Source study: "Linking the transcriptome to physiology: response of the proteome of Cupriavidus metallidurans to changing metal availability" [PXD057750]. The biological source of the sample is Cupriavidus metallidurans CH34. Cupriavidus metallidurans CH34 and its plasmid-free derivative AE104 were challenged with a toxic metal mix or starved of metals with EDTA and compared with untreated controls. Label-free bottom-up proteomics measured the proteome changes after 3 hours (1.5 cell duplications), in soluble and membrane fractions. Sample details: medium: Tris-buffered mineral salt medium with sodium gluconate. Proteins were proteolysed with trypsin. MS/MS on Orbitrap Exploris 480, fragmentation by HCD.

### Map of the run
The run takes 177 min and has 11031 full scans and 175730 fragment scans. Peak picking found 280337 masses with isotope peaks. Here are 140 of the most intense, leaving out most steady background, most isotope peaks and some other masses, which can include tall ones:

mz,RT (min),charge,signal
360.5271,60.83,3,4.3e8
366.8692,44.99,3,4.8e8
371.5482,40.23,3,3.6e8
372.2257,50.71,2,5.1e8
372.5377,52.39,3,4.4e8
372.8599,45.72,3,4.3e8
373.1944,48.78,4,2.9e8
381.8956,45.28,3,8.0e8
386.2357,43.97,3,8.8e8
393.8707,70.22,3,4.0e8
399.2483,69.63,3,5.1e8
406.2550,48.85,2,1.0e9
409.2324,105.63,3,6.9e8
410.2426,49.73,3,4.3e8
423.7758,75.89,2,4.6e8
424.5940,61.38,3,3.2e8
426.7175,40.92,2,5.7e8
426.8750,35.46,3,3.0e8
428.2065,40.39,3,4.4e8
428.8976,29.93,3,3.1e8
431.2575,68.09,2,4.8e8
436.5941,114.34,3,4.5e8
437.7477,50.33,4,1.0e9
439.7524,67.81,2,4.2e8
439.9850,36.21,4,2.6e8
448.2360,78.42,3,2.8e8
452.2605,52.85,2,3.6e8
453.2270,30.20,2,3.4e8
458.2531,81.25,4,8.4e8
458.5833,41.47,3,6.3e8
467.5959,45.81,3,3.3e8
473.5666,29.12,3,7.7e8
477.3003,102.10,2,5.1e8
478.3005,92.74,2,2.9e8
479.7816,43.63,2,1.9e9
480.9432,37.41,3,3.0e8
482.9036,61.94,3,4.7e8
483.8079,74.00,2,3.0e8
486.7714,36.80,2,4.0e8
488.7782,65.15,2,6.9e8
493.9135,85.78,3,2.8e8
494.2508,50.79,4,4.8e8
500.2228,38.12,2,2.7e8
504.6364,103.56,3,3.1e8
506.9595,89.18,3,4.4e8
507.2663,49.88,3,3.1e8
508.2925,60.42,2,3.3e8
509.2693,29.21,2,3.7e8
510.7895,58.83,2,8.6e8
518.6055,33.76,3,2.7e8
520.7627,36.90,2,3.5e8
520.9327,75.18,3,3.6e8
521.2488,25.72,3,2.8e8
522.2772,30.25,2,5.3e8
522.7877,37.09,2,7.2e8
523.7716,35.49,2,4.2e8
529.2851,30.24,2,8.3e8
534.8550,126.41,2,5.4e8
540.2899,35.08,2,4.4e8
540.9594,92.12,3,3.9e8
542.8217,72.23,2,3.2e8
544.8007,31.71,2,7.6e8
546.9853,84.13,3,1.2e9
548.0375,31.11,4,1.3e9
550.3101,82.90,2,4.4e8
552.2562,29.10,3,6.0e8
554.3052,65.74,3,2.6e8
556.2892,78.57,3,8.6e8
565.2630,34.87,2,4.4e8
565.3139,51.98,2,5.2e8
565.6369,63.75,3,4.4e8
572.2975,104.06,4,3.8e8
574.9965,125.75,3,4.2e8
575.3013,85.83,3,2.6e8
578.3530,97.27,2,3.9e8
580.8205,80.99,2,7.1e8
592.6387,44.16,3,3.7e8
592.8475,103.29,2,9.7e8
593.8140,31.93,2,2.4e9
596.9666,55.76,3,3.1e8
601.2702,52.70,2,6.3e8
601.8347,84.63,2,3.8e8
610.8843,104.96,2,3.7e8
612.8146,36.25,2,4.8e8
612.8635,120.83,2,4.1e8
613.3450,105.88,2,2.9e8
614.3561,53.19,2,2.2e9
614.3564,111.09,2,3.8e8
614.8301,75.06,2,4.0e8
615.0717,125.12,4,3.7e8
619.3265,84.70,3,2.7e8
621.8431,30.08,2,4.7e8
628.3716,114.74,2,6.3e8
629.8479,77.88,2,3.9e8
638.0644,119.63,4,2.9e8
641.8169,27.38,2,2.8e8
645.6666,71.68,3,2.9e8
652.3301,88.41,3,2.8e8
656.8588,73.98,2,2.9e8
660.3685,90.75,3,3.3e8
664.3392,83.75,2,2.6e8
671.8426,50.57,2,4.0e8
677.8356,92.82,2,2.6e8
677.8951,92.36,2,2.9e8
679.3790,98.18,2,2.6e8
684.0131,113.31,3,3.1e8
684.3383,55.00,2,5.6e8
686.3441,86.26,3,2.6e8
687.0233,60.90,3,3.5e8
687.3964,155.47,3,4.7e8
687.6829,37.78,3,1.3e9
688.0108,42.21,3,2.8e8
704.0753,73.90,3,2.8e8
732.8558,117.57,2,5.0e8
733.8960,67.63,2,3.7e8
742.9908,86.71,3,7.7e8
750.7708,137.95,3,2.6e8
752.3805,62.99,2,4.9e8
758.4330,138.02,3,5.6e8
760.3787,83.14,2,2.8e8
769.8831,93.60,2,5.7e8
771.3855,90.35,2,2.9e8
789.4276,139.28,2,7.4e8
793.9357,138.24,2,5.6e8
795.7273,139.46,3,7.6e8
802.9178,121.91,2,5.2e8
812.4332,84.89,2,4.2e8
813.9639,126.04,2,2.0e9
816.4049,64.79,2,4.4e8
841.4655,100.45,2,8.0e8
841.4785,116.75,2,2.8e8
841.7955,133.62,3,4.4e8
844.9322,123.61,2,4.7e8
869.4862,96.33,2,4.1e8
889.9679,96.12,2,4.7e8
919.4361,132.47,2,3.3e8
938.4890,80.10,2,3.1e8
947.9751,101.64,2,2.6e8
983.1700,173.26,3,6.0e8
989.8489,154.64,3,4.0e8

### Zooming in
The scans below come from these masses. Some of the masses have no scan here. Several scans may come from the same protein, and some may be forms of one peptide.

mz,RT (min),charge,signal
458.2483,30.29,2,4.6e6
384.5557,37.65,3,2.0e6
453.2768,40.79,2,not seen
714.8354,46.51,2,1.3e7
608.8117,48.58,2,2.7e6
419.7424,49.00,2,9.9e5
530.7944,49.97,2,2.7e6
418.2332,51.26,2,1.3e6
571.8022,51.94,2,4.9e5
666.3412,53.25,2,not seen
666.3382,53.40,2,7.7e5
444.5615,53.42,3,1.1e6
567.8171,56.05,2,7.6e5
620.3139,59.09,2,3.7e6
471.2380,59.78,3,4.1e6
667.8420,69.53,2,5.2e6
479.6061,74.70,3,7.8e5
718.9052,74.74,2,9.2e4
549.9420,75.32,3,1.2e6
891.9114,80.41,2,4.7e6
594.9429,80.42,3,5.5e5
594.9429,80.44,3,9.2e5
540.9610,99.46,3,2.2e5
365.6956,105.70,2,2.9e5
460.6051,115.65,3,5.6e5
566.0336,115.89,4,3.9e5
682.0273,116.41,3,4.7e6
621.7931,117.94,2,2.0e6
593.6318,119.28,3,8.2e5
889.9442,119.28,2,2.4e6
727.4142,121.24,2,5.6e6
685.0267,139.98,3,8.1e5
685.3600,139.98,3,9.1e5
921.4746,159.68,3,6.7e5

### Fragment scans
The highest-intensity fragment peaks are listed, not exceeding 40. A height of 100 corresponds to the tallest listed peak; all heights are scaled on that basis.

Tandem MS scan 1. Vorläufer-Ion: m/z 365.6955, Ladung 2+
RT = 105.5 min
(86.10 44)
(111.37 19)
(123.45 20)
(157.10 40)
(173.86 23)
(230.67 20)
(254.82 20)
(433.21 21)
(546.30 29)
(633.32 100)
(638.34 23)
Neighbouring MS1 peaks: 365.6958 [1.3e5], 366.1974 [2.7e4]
Marked peaks: y6 (633.32)
Best candidate: PASQTAR
Confidence: unlikely

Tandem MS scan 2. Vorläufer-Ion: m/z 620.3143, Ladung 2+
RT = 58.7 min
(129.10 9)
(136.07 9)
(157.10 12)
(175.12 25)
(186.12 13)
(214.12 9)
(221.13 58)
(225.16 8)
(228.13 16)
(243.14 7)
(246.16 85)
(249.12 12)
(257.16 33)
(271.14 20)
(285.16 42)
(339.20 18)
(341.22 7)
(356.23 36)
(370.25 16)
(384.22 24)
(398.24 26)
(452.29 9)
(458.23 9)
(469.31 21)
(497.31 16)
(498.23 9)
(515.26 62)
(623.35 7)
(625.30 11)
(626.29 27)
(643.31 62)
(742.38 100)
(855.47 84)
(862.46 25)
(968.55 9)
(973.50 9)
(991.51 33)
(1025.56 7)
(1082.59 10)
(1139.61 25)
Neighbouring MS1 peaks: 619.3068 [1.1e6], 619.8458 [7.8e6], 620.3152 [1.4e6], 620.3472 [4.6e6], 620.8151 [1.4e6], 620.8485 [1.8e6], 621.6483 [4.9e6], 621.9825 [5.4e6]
Marked peaks: y1 +R (175.12); y8 (862.46); y9 +E (991.51); b2 +TF (249.12); y9-H2O (973.50); a2 (221.13)
Best candidate: TFEGSSLETIR
Confidence: probable
Further peaks fit a co-eluting peptide: VGGGLLVQGPDAR (2+, m/z 619.85): b2 (157.10); b3 (214.12); y2 (246.16); b4 (271.14); b5 (384.22); b6 (497.31); y5 (515.26); y6 (643.31); y7 (742.38); y8 (855.47); y9 (968.55); y11 (1082.59); y12 (1139.61)

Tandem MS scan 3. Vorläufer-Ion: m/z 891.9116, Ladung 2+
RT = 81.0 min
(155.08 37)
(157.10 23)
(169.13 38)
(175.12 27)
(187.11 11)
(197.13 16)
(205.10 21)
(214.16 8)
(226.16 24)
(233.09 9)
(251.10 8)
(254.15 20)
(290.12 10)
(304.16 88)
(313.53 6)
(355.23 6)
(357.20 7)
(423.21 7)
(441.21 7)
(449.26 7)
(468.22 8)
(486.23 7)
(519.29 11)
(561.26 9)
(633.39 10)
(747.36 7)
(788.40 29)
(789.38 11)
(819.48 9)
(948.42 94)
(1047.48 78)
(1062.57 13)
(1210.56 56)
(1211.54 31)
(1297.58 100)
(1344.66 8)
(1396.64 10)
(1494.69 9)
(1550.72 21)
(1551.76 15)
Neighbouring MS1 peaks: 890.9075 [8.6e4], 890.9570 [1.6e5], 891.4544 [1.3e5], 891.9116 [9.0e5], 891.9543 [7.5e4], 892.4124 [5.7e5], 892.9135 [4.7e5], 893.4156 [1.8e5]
Marked peaks: y1 +R (175.12); y2 +E (304.16); y5 +AAD (561.26); y9 (948.42); y10 +V (1047.48); y11 +Y (1210.56); y12 +S (1297.58); y13 +V (1396.64); y14++ +P (747.36); y15 +G (1550.72); b2 +TM (233.09); b3 +G (290.12); b5 +PV (486.23); b5-H2O (468.22); a2 (205.10); internal-GP (155.08); internal-PV-CO (169.13); internal-VS (187.11); internal-PV (197.13); internal-SY (251.10); internal-GPV (254.15)
Best candidate: TMGPVSYVC(cam)GGIAADER
Confidence: confident

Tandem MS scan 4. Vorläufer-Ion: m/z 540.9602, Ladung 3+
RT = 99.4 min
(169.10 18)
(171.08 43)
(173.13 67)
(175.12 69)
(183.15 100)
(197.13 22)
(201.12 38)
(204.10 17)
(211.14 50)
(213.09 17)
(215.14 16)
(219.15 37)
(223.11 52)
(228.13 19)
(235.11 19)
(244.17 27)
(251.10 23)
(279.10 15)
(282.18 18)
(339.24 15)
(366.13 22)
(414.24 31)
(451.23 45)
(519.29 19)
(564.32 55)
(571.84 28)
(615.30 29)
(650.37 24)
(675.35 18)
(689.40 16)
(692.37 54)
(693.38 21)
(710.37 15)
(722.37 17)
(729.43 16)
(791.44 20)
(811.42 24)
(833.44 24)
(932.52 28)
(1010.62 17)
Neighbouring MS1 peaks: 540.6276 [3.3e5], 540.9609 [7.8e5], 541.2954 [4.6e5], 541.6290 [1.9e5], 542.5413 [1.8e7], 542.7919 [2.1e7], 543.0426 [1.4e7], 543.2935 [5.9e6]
Marked peaks: y1 +R (175.12); y3 +FE (451.23); y5 +QI (692.37); y6 +V (791.44); b5 (615.30); y5-NH3 (675.35); b6-H2O (710.37); b7-H2O (811.42)
Best candidate: KLEDELTVQIFER picked at isotope +1
Confidence: confident

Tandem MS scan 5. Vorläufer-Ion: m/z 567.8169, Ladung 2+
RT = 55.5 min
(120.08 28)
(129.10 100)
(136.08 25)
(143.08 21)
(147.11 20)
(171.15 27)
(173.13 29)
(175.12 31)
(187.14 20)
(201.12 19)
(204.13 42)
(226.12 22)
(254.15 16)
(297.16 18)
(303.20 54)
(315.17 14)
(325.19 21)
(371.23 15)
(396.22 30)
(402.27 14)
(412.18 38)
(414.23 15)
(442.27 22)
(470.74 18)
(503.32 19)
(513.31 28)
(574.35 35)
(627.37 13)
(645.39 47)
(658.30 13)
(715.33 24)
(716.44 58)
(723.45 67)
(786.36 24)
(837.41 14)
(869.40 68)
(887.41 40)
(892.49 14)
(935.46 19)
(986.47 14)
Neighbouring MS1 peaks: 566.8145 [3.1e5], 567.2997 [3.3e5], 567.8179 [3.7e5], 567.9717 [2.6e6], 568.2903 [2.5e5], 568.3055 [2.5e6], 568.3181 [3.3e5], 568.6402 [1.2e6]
Marked peaks: y1 +R (175.12); y4 +GPL (442.27); y5 +A (513.31); y7 +PL (723.45); b3 +(pyro)-QGK (297.16); b4 +D (412.18)
Best candidate: (pyro)-QGKDPLAGPLR
Confidence: confident

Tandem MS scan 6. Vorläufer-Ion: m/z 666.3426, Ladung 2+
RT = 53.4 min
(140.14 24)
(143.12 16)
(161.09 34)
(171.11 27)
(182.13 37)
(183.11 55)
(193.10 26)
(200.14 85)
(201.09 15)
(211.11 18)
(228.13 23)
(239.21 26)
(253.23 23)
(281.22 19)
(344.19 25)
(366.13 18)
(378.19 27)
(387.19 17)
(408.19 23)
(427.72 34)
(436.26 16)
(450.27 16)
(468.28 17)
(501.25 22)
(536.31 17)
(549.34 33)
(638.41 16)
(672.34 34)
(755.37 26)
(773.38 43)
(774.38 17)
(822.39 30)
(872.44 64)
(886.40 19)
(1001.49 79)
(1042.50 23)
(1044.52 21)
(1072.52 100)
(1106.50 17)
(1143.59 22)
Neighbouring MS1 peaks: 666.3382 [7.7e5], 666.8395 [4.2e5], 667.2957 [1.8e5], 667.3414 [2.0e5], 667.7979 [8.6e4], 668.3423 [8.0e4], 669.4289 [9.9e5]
Marked peaks: y2 +AA (161.09); b6 (672.34); b7 +T (773.38); b7++ (387.19); b8 +V (872.44); b9 +E (1001.49); b9++ (501.25); b10 +A (1072.52); b7-H2O (755.37); b7-H2O++ (378.19); b8-H2O++ (427.72); a10 (1044.52)
Best candidate: RLGDTETVEAVAA
Confidence: confident

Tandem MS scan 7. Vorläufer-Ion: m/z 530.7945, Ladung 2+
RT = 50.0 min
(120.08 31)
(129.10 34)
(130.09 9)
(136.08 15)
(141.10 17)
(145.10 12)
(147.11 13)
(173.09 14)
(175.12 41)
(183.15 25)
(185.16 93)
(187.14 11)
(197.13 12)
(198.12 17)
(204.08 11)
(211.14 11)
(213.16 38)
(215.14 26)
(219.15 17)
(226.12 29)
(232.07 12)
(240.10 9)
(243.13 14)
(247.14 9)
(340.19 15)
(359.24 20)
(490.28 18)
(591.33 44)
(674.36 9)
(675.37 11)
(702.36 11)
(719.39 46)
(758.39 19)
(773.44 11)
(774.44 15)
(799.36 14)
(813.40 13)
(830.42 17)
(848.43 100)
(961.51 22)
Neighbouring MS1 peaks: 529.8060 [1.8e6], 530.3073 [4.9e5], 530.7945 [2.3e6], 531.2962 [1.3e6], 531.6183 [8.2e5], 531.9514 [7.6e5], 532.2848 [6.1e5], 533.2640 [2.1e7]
Marked peaks: y1 +R (175.12); y3 +AI (359.24); y4 +M (490.28); y5 +T (591.33); y6 +Q (719.39); y7 +E (848.43); y8 +L (961.51); b2 +VL (213.16); y7-H2O (830.42); a2 (185.16); internal-LE-CO (215.14); internal-LE (243.13)
Best candidate: VLEQTMAIR
Confidence: confident

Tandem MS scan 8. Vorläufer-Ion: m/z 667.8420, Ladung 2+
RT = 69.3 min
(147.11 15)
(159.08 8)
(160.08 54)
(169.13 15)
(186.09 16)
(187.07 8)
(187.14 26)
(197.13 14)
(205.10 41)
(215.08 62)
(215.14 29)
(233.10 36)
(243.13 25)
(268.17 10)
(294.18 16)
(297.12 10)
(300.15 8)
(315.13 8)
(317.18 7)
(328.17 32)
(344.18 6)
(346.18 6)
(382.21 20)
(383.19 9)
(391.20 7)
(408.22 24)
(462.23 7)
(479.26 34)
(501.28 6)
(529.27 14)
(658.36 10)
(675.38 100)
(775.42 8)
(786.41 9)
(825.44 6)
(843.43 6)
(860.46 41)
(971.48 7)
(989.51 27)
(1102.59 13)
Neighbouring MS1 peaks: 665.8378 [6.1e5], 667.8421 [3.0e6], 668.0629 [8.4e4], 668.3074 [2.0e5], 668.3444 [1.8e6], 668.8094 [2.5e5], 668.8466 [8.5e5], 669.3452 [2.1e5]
Marked peaks: y1 +K (147.11); y2 +F (294.18); y3 +N (408.22); y4 +A (479.26); y6 +PV (675.38); y8 +GQ (860.46); y9 +E (989.51); y10 +L (1102.59); b2 +MT (233.10); b3 +L (346.18); y3-NH3 (391.20); y4-NH3 (462.23); y6-NH3 (658.36); y7-NH3 (786.41); y8-NH3 (843.43); b2-H2O (215.08); b3-H2O (328.17); a2 (205.10); internal-EG-CO (159.08); internal-PV-CO (169.13); internal-GQ (186.09); internal-EG (187.07); internal-TL-CO (187.14); internal-PV (197.13); internal-TL (215.14); internal-LE (243.13); internal-PVA (268.17); internal-EGQ-H2O (297.12); internal-LEG (300.15); internal-EGQ (315.13); internal-TLE (344.18); internal-GQPV (382.21); internal-PVANF (529.27)
Best candidate: MTLEGQPVANFK
Confidence: confident

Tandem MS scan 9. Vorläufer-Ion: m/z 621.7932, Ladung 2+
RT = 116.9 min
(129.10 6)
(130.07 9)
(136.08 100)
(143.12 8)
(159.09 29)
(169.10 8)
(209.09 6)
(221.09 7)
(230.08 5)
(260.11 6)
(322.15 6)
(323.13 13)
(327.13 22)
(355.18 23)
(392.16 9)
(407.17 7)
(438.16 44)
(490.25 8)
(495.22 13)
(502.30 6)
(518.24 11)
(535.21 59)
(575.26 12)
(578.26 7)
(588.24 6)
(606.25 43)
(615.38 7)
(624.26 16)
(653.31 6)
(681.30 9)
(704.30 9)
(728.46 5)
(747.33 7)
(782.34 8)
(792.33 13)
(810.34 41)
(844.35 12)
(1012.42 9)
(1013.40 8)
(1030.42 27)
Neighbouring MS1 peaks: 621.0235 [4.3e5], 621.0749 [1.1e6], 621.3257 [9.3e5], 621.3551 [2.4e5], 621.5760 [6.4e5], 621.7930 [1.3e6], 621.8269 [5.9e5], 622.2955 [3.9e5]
Marked peaks: b4 (495.22); b5 +E (624.26); b5-H2O (606.25)
Best candidate: HELDEMLAER
Confidence: unlikely

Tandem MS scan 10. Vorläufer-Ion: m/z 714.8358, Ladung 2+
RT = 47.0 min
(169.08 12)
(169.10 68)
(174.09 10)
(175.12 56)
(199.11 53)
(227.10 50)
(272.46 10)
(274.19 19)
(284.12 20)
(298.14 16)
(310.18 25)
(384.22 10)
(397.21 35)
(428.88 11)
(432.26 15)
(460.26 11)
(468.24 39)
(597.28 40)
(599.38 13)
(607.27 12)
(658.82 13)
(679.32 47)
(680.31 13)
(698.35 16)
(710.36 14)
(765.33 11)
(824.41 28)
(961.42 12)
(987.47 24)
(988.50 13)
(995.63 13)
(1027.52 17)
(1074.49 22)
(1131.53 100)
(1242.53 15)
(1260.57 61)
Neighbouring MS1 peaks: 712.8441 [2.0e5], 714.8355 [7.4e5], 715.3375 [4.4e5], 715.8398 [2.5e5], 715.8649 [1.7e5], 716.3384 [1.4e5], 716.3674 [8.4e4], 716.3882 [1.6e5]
Marked peaks: y2 +YK (310.18); y3 +S (397.21); y4 +A (468.24); y5 +E (597.28); y6 +I (710.36); y7 +N (824.41); y8 +Y (987.47); y9 +S (1074.49); y10 +G (1131.53); y11 +E (1260.57); y12++ +P (679.32); b2 +AP (169.10); b3 +E (298.14); b9 (961.42); internal-PE-CO (199.11); internal-PE (227.10); internal-PEG (284.12)
Best candidate: APEGSYNIEASYK
Confidence: confident

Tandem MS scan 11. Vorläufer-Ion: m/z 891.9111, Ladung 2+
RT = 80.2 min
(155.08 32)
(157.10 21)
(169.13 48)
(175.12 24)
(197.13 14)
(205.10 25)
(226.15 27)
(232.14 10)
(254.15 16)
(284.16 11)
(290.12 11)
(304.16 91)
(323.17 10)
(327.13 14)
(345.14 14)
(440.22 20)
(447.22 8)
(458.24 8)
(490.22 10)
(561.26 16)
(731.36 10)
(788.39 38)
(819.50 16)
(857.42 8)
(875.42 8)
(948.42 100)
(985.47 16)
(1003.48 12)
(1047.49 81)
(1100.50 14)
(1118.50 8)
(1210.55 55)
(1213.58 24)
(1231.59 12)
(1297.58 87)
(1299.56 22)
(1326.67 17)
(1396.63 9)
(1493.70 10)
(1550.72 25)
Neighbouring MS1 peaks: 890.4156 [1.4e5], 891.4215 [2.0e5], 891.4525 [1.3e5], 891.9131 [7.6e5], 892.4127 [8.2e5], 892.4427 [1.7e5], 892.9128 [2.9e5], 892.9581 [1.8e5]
The same precursor as scan 3. Shared peaks include scan 3's y1, y2, y5, y9, y10, y11, y12 and y15.
Marked peaks: y1 +R (175.12); y2 +E (304.16); y4 +AD (490.22); y5 +A (561.26); y7 +GI (731.36); y8 +G (788.39); y9 +C(cam) (948.42); y10 +V (1047.49); y11 +Y (1210.55); y12 +S (1297.58); y14 +PV (1493.70); y15 +G (1550.72); b3 +TMG (290.12); a2 (205.10); internal-GP (155.08); internal-PV-CO (169.13); internal-PV (197.13); internal-GPV (254.15); internal-PVS (284.16); internal-PVSY (447.22)
Best candidate: TMGPVSYVC(cam)GGIAADER
Confidence: confident

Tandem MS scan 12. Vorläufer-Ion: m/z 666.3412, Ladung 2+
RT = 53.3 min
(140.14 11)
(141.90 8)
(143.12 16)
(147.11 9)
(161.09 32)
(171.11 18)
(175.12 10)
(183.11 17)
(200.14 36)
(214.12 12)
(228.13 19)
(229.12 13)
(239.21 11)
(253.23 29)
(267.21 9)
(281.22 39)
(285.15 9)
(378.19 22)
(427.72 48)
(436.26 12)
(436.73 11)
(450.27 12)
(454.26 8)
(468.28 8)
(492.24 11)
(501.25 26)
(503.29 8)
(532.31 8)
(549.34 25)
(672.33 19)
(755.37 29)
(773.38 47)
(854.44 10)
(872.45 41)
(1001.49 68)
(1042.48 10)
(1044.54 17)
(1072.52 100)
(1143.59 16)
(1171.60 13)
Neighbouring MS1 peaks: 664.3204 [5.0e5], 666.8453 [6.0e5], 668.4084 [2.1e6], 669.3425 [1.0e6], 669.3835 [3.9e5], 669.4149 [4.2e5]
The same precursor as scan 6 and at about the same time. Recurring here: scan 6's b6, b7, b8, b9, b9++, b10 and y2.
Marked peaks: y2 +AA (161.09); b6 (672.33); b7 +T (773.38); b8 +V (872.45); b8++ (436.73); b9 +E (1001.49); b9++ (501.25); b10 +A (1072.52); b11 +V (1171.60); b7-H2O (755.37); b7-H2O++ (378.19); b8-H2O (854.44); b8-H2O++ (427.72); b9-H2O++ (492.24); internal-LG-CO (143.12); internal-LG (171.11); internal-VE (229.12)
Best candidate: RLGDTETVEAVAA
Confidence: confident

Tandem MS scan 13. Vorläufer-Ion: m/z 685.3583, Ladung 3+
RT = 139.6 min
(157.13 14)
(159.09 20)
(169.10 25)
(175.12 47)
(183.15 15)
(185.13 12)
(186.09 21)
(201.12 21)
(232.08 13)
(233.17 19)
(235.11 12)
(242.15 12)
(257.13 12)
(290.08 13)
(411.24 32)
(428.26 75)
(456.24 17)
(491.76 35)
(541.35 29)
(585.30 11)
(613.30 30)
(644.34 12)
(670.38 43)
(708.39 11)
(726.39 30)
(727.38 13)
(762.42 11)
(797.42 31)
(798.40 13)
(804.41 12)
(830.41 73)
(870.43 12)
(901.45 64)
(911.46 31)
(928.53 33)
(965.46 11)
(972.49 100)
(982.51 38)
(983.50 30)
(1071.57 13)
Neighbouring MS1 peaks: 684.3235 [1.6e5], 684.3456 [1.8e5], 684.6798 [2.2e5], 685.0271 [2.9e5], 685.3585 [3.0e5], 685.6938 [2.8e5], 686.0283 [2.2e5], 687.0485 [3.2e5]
Marked peaks: y1 +R (175.12); y4 +PGV (428.26); y5 +L (541.35); y6 +E (670.38); y7 +C(cam) (830.41); y8 +A (901.45); y9 +A (972.49); y10 +V (1071.57); b6 (613.30); b7 +L (726.39); b8 +A (797.42); b9 +N (911.46); b10 +A (982.51); y4-NH3 (411.24); a2 (183.15); internal-AL-CO (157.13); internal-PA (169.10); internal-AL (185.13); internal-AN (186.09); internal-AC(cam) (232.08); internal-AVA (242.15); internal-C(cam)E (290.08)
Best candidate: LPAMEALANAVAAC(cam)ELPGVR picked at isotope +1
Confidence: confident

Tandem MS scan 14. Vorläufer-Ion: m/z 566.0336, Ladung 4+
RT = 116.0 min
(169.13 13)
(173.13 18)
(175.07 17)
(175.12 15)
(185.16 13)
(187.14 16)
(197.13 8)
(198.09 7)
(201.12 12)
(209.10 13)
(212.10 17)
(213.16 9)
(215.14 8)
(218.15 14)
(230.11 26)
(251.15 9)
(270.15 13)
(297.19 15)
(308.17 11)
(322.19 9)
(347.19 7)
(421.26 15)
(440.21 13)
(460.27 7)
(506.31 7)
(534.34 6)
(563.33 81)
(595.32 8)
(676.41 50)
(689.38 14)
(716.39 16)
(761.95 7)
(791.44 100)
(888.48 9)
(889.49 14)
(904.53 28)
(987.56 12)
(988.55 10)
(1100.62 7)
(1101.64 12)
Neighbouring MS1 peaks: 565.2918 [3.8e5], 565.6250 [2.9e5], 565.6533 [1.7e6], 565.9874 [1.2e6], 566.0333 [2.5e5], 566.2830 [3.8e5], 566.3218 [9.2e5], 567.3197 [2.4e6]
Marked peaks: y1 +R (175.12); y6 (716.39); y10++ (595.32)
Best candidate: AGC(cam)ALMFIHAVNPYGFSHLR
Confidence: unlikely
Further peaks fit a co-eluting peptide: SSLVAHLVAQTQLEAK (3+, m/z 565.65): b2 (175.07); y2 (218.15); y3 (347.19); y4 (460.27); y6 (689.38); y8 (888.48); y10 (1100.62)

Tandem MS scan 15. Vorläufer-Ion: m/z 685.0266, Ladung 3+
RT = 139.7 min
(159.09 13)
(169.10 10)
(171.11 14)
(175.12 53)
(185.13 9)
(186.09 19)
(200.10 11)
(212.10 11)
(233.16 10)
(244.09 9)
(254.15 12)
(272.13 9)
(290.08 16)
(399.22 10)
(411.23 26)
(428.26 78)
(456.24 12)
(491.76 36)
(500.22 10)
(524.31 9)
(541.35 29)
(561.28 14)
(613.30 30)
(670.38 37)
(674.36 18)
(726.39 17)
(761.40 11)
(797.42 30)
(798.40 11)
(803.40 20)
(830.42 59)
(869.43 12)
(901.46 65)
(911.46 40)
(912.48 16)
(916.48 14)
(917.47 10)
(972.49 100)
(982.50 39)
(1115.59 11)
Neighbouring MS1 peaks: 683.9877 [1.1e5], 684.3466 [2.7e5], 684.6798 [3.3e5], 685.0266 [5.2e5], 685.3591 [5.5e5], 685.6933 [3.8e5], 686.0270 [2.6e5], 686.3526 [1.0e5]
Marked peaks: y1 +R (175.12); y4 +PGV (428.26); y5 +L (541.35); y6 +E (670.38); y7 +C(cam) (830.42); y8 +A (901.46); y9 +A (972.49); b6 (613.30); b7 +L (726.39); b8 +A (797.42); b9 +N (911.46); b10 +A (982.50); y4-NH3 (411.23); internal-PA (169.10); internal-AV (171.11); internal-AL (185.13); internal-AN (186.09); internal-PGV (254.15); internal-C(cam)E (290.08); internal-C(cam)ELP (500.22)
Best candidate: LPAMEALANAVAAC(cam)ELPGVR
Confidence: confident

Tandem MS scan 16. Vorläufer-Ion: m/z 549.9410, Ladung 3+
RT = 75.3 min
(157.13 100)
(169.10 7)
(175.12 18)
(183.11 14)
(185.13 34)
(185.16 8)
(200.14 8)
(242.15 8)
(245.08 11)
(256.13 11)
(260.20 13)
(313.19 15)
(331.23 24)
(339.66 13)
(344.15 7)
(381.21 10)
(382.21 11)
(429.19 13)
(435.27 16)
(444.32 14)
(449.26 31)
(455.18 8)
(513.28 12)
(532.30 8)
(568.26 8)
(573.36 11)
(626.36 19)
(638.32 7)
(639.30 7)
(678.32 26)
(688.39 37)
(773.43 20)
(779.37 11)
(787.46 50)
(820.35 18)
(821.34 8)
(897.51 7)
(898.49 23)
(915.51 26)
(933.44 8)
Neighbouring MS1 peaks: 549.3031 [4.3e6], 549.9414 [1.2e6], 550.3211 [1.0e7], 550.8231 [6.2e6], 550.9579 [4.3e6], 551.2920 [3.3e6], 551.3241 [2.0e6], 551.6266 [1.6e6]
Marked peaks: y1 +R (175.12); y7 (820.35); y8 +L (933.44)
Best candidate: QQTMLLLGSGHC(cam)FR
Confidence: possible

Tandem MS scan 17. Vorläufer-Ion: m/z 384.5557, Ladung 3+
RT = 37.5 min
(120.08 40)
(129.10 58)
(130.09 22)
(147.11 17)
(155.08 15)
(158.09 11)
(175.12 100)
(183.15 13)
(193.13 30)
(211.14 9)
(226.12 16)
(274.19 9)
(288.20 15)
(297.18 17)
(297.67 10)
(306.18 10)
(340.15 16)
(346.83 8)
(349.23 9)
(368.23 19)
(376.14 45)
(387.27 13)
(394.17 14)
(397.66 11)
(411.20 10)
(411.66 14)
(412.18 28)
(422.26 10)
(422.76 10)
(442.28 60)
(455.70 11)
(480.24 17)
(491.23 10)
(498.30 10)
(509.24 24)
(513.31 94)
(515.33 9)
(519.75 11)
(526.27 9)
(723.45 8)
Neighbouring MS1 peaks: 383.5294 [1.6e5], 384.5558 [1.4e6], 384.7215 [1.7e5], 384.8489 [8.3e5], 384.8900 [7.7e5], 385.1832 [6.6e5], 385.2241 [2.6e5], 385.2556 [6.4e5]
Compared with scan 5, the neutral mass is about 17.03 Da heavier. The peaks in common include that scan's y1, y4, y5 and y7.
Marked peaks: y1 +R (175.12); y2 +L (288.20); y3++ +P (193.13); y4 +G (442.28); y5 +A (513.31); y7 +PL (723.45); y3-NH3 (368.23); b4-H2O (411.20); b4-NH3 (412.18); b5-NH3 (509.24); a2 (158.09); internal-GP (155.08); internal-PL-CO (183.15); internal-PL (211.14); internal-AGP (226.12)
Best candidate: QGKDPLAGPLR
Confidence: confident

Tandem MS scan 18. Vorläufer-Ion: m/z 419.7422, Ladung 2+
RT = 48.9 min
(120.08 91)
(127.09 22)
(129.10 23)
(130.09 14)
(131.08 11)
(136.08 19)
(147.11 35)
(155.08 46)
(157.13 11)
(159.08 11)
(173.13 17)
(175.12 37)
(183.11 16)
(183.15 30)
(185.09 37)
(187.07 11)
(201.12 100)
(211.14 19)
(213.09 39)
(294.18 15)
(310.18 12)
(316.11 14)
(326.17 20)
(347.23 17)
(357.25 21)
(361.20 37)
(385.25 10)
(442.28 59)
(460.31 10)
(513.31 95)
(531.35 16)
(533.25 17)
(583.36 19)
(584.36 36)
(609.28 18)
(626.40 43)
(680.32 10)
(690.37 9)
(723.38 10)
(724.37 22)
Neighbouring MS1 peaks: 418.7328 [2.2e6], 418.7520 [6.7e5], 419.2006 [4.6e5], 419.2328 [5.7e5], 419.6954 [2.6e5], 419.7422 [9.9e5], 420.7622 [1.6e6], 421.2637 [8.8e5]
Compared with scan 17, this peptide measures about 313.18 Da lighter. Shared peaks include scan 17's y1, y4 and y5.
Marked peaks: y1 +R (175.12); y3 +PL (385.25); y4 +G (442.28); y5 +A (513.31); y6 +L (626.40); b2 +DP (213.09); b3 +L (326.17); a2 (185.09)
Best candidate: DPLAGPLR
Confidence: confident

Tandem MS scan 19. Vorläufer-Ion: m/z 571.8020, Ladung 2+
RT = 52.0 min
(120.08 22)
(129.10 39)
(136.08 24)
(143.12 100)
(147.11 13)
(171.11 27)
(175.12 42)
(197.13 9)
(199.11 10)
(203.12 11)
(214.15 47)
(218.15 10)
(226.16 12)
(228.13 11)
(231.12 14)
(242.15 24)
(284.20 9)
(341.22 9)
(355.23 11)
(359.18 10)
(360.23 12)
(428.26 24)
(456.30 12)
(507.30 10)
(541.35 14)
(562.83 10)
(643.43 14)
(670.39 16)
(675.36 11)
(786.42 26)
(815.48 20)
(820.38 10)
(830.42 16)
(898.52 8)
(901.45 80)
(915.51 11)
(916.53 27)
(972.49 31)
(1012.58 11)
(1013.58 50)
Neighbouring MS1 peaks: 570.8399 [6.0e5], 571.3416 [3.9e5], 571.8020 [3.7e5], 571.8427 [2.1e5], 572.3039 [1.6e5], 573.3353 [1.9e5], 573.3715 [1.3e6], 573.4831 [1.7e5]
Relative to scan 15, this peptide measures about 910.47 Da lighter. Recurring here: scan 15's y1, y4, y5, y6, y7, y8 and y9.
Marked peaks: y1 +R (175.12); y4 +PGV (428.26); y5 +L (541.35); y6 +E (670.39); y7 +C(cam) (830.42); y8 +A (901.45); y9 +A (972.49); b2 +AV (171.11); b3 +A (242.15); a2 (143.12); a3 (214.15)
Best candidate: AVAAC(cam)ELPGVR
Confidence: confident

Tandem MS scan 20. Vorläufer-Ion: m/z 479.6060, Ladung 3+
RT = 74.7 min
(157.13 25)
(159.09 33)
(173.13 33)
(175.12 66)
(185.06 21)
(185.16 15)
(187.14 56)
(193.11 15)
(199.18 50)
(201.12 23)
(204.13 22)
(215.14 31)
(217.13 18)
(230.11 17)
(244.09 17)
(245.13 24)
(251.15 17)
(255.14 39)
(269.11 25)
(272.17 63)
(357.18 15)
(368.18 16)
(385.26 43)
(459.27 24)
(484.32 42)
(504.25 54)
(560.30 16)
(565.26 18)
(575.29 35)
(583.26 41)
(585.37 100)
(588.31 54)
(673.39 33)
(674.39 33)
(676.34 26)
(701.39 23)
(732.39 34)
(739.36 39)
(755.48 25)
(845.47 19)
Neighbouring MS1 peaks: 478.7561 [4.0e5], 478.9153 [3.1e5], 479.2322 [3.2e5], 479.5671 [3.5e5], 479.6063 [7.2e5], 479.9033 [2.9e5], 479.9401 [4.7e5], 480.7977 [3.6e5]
Marked peaks: y1 +R (175.12); y2 +P (272.17); y3 +L (385.26); y4 +V (484.32); y5 +T (585.37); y7 +GI (755.48); b2 +HM (269.11); b3 +V (368.18); b6 +ASG (583.26); b8 +VG (739.36); y2-NH3 (255.14); b6-H2O (565.26)
Best candidate: HMVASGVGITVLPR
Confidence: confident

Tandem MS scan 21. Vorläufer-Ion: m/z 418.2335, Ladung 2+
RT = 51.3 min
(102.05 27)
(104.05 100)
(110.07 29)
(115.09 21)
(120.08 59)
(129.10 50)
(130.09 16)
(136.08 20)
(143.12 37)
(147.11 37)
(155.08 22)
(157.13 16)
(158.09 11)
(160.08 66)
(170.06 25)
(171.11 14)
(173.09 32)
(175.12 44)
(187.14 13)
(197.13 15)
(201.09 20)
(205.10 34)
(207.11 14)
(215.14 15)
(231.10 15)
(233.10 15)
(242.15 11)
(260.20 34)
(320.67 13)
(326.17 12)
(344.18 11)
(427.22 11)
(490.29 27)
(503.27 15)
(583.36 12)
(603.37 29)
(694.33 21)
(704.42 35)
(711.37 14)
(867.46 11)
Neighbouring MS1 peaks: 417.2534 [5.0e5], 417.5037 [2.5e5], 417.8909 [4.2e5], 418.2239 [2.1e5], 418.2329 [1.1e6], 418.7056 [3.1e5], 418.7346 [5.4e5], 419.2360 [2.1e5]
Marked peaks: y1 +K (147.11); y2 +L (260.20); y4 +TE (490.29); y5 +L (603.37); y6 +T (704.42); b2 +MT (233.10); y1-H2O (129.10); y1-NH3 (130.09); a2 (205.10); internal-LTE-H2O (326.17); internal-LTE (344.18); E immonium (102.05); M immonium (104.05)
Best candidate: MTLTELK
Confidence: confident

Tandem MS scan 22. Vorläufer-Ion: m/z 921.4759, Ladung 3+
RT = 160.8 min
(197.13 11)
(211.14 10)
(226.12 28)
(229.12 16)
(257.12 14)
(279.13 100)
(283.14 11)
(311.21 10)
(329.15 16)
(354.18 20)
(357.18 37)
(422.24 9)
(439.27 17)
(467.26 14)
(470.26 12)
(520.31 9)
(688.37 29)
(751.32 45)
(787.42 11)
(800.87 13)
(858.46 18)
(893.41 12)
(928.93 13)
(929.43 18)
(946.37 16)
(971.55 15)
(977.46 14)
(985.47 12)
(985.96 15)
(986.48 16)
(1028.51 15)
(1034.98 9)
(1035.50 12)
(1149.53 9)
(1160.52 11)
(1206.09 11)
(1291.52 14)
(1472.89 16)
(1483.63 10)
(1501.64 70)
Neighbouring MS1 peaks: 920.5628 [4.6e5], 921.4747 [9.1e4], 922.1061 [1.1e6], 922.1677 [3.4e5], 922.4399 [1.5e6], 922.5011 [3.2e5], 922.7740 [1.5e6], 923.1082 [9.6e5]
Marked peaks: nothing assigned
Best candidate: unknown

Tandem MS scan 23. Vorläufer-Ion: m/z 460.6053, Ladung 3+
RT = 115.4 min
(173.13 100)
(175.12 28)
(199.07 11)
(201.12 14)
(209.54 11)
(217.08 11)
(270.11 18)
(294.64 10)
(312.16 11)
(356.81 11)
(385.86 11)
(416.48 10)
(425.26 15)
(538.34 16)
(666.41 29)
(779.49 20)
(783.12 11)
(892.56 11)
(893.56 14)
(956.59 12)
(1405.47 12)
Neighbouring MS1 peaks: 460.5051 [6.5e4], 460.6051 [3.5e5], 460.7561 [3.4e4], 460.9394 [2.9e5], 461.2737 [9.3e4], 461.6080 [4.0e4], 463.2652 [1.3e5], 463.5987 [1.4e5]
Marked peaks: y1 +R (175.12); y3 +HL (425.26); y4 +L (538.34); y5 +Q (666.41); y6 +L (779.49); y7 +L (892.56); b2 +SI (201.12); a2 (173.13); internal-SE-H2O (199.07); internal-SE (217.08)
Best candidate: SIASELLQLHLR
Confidence: confident

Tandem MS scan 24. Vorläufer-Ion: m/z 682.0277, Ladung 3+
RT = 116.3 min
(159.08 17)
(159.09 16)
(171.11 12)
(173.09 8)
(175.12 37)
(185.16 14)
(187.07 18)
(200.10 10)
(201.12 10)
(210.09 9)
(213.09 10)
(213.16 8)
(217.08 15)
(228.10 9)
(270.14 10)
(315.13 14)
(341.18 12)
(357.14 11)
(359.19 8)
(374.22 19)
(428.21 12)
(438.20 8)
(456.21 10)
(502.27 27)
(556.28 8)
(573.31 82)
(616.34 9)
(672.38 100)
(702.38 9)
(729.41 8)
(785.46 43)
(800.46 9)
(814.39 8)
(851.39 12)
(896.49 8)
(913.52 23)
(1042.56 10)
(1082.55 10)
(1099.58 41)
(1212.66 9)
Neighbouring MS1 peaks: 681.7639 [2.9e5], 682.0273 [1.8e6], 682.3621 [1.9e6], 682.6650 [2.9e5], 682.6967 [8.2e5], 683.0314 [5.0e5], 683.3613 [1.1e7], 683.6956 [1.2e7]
Marked peaks: y1 +R (175.12); y3 +AQ (374.22); y4 +Q (502.27); y5 +A (573.31); y6 +V (672.38); y7 +I (785.46); y8 +Q (913.52); y9 +E (1042.56); y10 +G (1099.58); y11 +I (1212.66); b2 +GT (159.08); y5-NH3 (556.28); y8-NH3 (896.49); y10-NH3 (1082.55); b3-H2O (228.10); b4-H2O (357.14); b5-H2O (456.21); b9-H2O (814.39); internal-IG (171.11); internal-TA (173.09); internal-IV-CO (185.16); internal-GE (187.07); internal-AQ (200.10); internal-VT (201.12); internal-IV (213.16); internal-SE (217.08); internal-GEQ (315.13); internal-SVTA (359.19); internal-IGEQ (428.21)
Best candidate: GTSEVSVTAIGEQIVAQAQR
Confidence: confident

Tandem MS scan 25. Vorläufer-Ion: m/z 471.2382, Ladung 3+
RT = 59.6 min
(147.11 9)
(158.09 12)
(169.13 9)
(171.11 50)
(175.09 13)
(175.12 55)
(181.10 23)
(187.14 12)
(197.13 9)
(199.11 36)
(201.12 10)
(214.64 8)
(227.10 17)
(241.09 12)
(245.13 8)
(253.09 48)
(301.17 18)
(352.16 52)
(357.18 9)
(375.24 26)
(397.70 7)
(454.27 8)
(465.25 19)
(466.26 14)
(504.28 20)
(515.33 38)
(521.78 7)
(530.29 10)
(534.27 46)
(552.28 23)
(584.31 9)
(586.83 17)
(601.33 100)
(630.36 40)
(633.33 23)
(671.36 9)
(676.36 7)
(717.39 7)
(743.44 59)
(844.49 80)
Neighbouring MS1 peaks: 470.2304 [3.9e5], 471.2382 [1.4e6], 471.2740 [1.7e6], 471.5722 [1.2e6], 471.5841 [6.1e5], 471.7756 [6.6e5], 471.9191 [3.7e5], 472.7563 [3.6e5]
Marked peaks: y1 +R (175.12); y3 +LS (375.24); y4 +E (504.28); y5 +P (601.33); y5++ (301.17); b2 +DH (253.09); b3 +V (352.16); b4 +L (465.25); b5 +S (552.28); y1-NH3 (158.09); y2-NH3 (245.13); y5-NH3 (584.31); y9-H2O++ (521.78); b5-H2O (534.27); b6-H2O (633.33); internal-PE-CO (199.11); internal-LS (201.12); internal-PE (227.10)
Best candidate: DHVLSVC(cam)PELSR
Confidence: confident

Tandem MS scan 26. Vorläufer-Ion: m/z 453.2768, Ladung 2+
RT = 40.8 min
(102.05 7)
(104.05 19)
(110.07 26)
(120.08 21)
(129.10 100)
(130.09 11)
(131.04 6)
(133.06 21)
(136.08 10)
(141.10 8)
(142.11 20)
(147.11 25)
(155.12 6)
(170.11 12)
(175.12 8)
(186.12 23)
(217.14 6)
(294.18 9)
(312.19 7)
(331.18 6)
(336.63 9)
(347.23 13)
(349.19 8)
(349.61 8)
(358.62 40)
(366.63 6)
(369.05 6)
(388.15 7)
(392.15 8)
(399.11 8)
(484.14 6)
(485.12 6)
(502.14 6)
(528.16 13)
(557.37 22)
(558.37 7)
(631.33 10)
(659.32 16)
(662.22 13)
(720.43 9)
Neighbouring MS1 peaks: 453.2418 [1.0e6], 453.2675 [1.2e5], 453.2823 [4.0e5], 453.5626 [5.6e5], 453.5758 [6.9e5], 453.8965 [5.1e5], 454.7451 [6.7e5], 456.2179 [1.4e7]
Marked peaks: nothing assigned
Best candidate: unknown

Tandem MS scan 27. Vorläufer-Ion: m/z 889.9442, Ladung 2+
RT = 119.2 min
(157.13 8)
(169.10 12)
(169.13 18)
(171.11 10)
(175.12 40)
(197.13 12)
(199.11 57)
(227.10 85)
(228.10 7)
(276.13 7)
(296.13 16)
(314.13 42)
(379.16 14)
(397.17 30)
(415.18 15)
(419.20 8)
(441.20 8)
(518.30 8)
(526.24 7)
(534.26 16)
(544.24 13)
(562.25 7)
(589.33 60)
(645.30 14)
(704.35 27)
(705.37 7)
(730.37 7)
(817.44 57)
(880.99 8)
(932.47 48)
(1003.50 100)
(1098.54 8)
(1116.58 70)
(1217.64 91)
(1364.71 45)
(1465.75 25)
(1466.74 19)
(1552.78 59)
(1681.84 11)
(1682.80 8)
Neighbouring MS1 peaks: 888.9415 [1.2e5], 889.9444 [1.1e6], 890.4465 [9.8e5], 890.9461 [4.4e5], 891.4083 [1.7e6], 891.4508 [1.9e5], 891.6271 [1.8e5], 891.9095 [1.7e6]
Marked peaks: y1 +R (175.12); y4 +TLE (518.30); y5 +A (589.33); y6 +D (704.35); y7 +I (817.44); y8 +D (932.47); y9 +A (1003.50); y10 +L (1116.58); y11 +T (1217.64); y12 +F (1364.71); y13 +T (1465.75); y14 +S (1552.78); y15 +E (1681.84); b2 +PE (227.10); b3 +S (314.13); b4 +T (415.18); b5 +F (562.25); b3-H2O (296.13); b4-H2O (397.17); b5-H2O (544.24); b6-H2O (645.30); a2 (199.11); a5 (534.26)
Best candidate: PESTFTLADIDATLER
Confidence: confident

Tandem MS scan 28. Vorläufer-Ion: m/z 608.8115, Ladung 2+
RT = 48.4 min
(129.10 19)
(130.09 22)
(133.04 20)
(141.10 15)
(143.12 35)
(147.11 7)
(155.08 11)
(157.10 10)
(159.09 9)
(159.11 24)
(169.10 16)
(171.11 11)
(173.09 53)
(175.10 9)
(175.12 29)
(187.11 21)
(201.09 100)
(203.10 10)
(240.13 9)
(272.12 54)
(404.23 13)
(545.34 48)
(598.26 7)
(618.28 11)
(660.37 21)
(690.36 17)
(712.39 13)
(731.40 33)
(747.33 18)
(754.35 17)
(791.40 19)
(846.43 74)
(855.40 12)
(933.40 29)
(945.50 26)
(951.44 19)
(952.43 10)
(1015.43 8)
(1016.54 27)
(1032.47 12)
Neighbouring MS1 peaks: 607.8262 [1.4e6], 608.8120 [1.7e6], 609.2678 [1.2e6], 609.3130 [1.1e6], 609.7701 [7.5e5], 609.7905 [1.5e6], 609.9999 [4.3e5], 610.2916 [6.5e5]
Marked peaks: y5 (545.34); y6 +D (660.37); y7 +A (731.40); y8 +D (846.43); y9 +V (945.50); y10 +A (1016.54); b2 +AE (201.09); b3 +A (272.12); a2 (173.09); internal-GV-CO (129.10); internal-AV-CO (143.12); internal-GV (157.10); internal-AV (171.11)
Best candidate: AEAVDADGVTLR
Confidence: confident
Further peaks fit a co-eluting peptide: TTC(cam)TGVEM(ox)FR (2+, m/z 609.27): b2 (203.10); y4 (598.26); y6 (754.35); y7 (855.40); y8 (1015.43)

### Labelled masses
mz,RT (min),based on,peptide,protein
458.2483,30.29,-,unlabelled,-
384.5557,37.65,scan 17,QGKDPLAGPLR,oxyR
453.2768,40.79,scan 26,unlabelled,-
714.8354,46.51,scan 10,APEGSYNIEASYK,Uncharacterized protein (Q1LLX6)
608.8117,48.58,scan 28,AEAVDADGVTLR,Thioesterase domain-containing protein (Q1LHF2)
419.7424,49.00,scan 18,DPLAGPLR,oxyR
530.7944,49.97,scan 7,VLEQTMAIR,oxyR
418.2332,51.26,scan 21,MTLTELK,oxyR
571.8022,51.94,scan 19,AVAAC(cam)ELPGVR,oxyR
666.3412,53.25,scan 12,RLGDTETVEAVAA,oxyR
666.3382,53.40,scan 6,RLGDTETVEAVAA,oxyR
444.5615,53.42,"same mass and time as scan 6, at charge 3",RLGDTETVEAVAA,oxyR
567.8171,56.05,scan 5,(pyro)-QGKDPLAGPLR,oxyR
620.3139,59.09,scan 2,TFEGSSLETIR,oxyR
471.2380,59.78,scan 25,DHVLSVC(cam)PELSR,oxyR
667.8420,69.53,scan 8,MTLEGQPVANFK,Uncharacterized protein (Q1LLX6)
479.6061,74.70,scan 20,HMVASGVGITVLPR,oxyR
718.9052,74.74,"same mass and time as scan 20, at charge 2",HMVASGVGITVLPR,oxyR
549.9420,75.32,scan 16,QQTMLLLGSGHC(cam)FR (uncertain),"oxyR, if the peptide is right"
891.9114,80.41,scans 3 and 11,TMGPVSYVC(cam)GGIAADER,Uncharacterized protein (Q1LLX6)
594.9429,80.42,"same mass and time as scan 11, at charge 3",TMGPVSYVC(cam)GGIAADER,Uncharacterized protein (Q1LLX6)
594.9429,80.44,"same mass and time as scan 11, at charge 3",TMGPVSYVC(cam)GGIAADER,Uncharacterized protein (Q1LLX6)
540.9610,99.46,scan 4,KLEDELTVQIFER picked at isotope +1,oxyR
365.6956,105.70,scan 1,PASQTAR (only a guess),"DUF2817 domain-containing protein (Q1LNH9), if the peptide is right"
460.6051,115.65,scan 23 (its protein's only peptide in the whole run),SIASELLQLHLR,Probable phenazine biosynthesis protein (Q1LFB6) (rests on one peptide)
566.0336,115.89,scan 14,AGC(cam)ALMFIHAVNPYGFSHLR (only a guess),"DUF2817 domain-containing protein (Q1LNH9), if the peptide is right"
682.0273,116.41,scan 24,GTSEVSVTAIGEQIVAQAQR,oxyR
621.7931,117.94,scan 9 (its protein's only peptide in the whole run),HELDEMLAER (only a guess),"Membrane protease subunit, stomatin/prohibitin-like transmembrane protein (Q1LQ86), if the peptide is right (rests on one peptide)"
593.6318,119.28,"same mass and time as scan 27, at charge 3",PESTFTLADIDATLER,Thioesterase domain-containing protein (Q1LHF2)
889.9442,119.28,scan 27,PESTFTLADIDATLER,Thioesterase domain-containing protein (Q1LHF2)
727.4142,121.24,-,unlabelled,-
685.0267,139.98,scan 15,LPAMEALANAVAAC(cam)ELPGVR,oxyR
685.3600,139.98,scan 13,LPAMEALANAVAAC(cam)ELPGVR picked at isotope +1,oxyR
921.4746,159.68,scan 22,unlabelled,-

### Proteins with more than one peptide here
- Scans 2, 4, 5, 6, 7, 12, 13, 15, 17, 18, 19, 20, 21, 24 and 25: 12 peptides of Oxidative stress-inducible genes activator (oxyR, Q1LJ62). These scans cover residues 1-7, 38-79, 84-94, 202-213, 224-248 and 286-318 of its 318 residues. Scan 16 may belong here too.
- Scans 3, 8, 10 and 11: 3 peptides of Uncharacterized protein (Rmet_1971, Q1LLX6). These scans cover residues 59-75, 106-117 and 127-139 of its 158 residues.
- Scans 27 and 28: 2 peptides of Thioesterase domain-containing protein (Rmet_3552, Q1LHF2). These scans cover residues 2-17 and 30-41 of its 138 residues.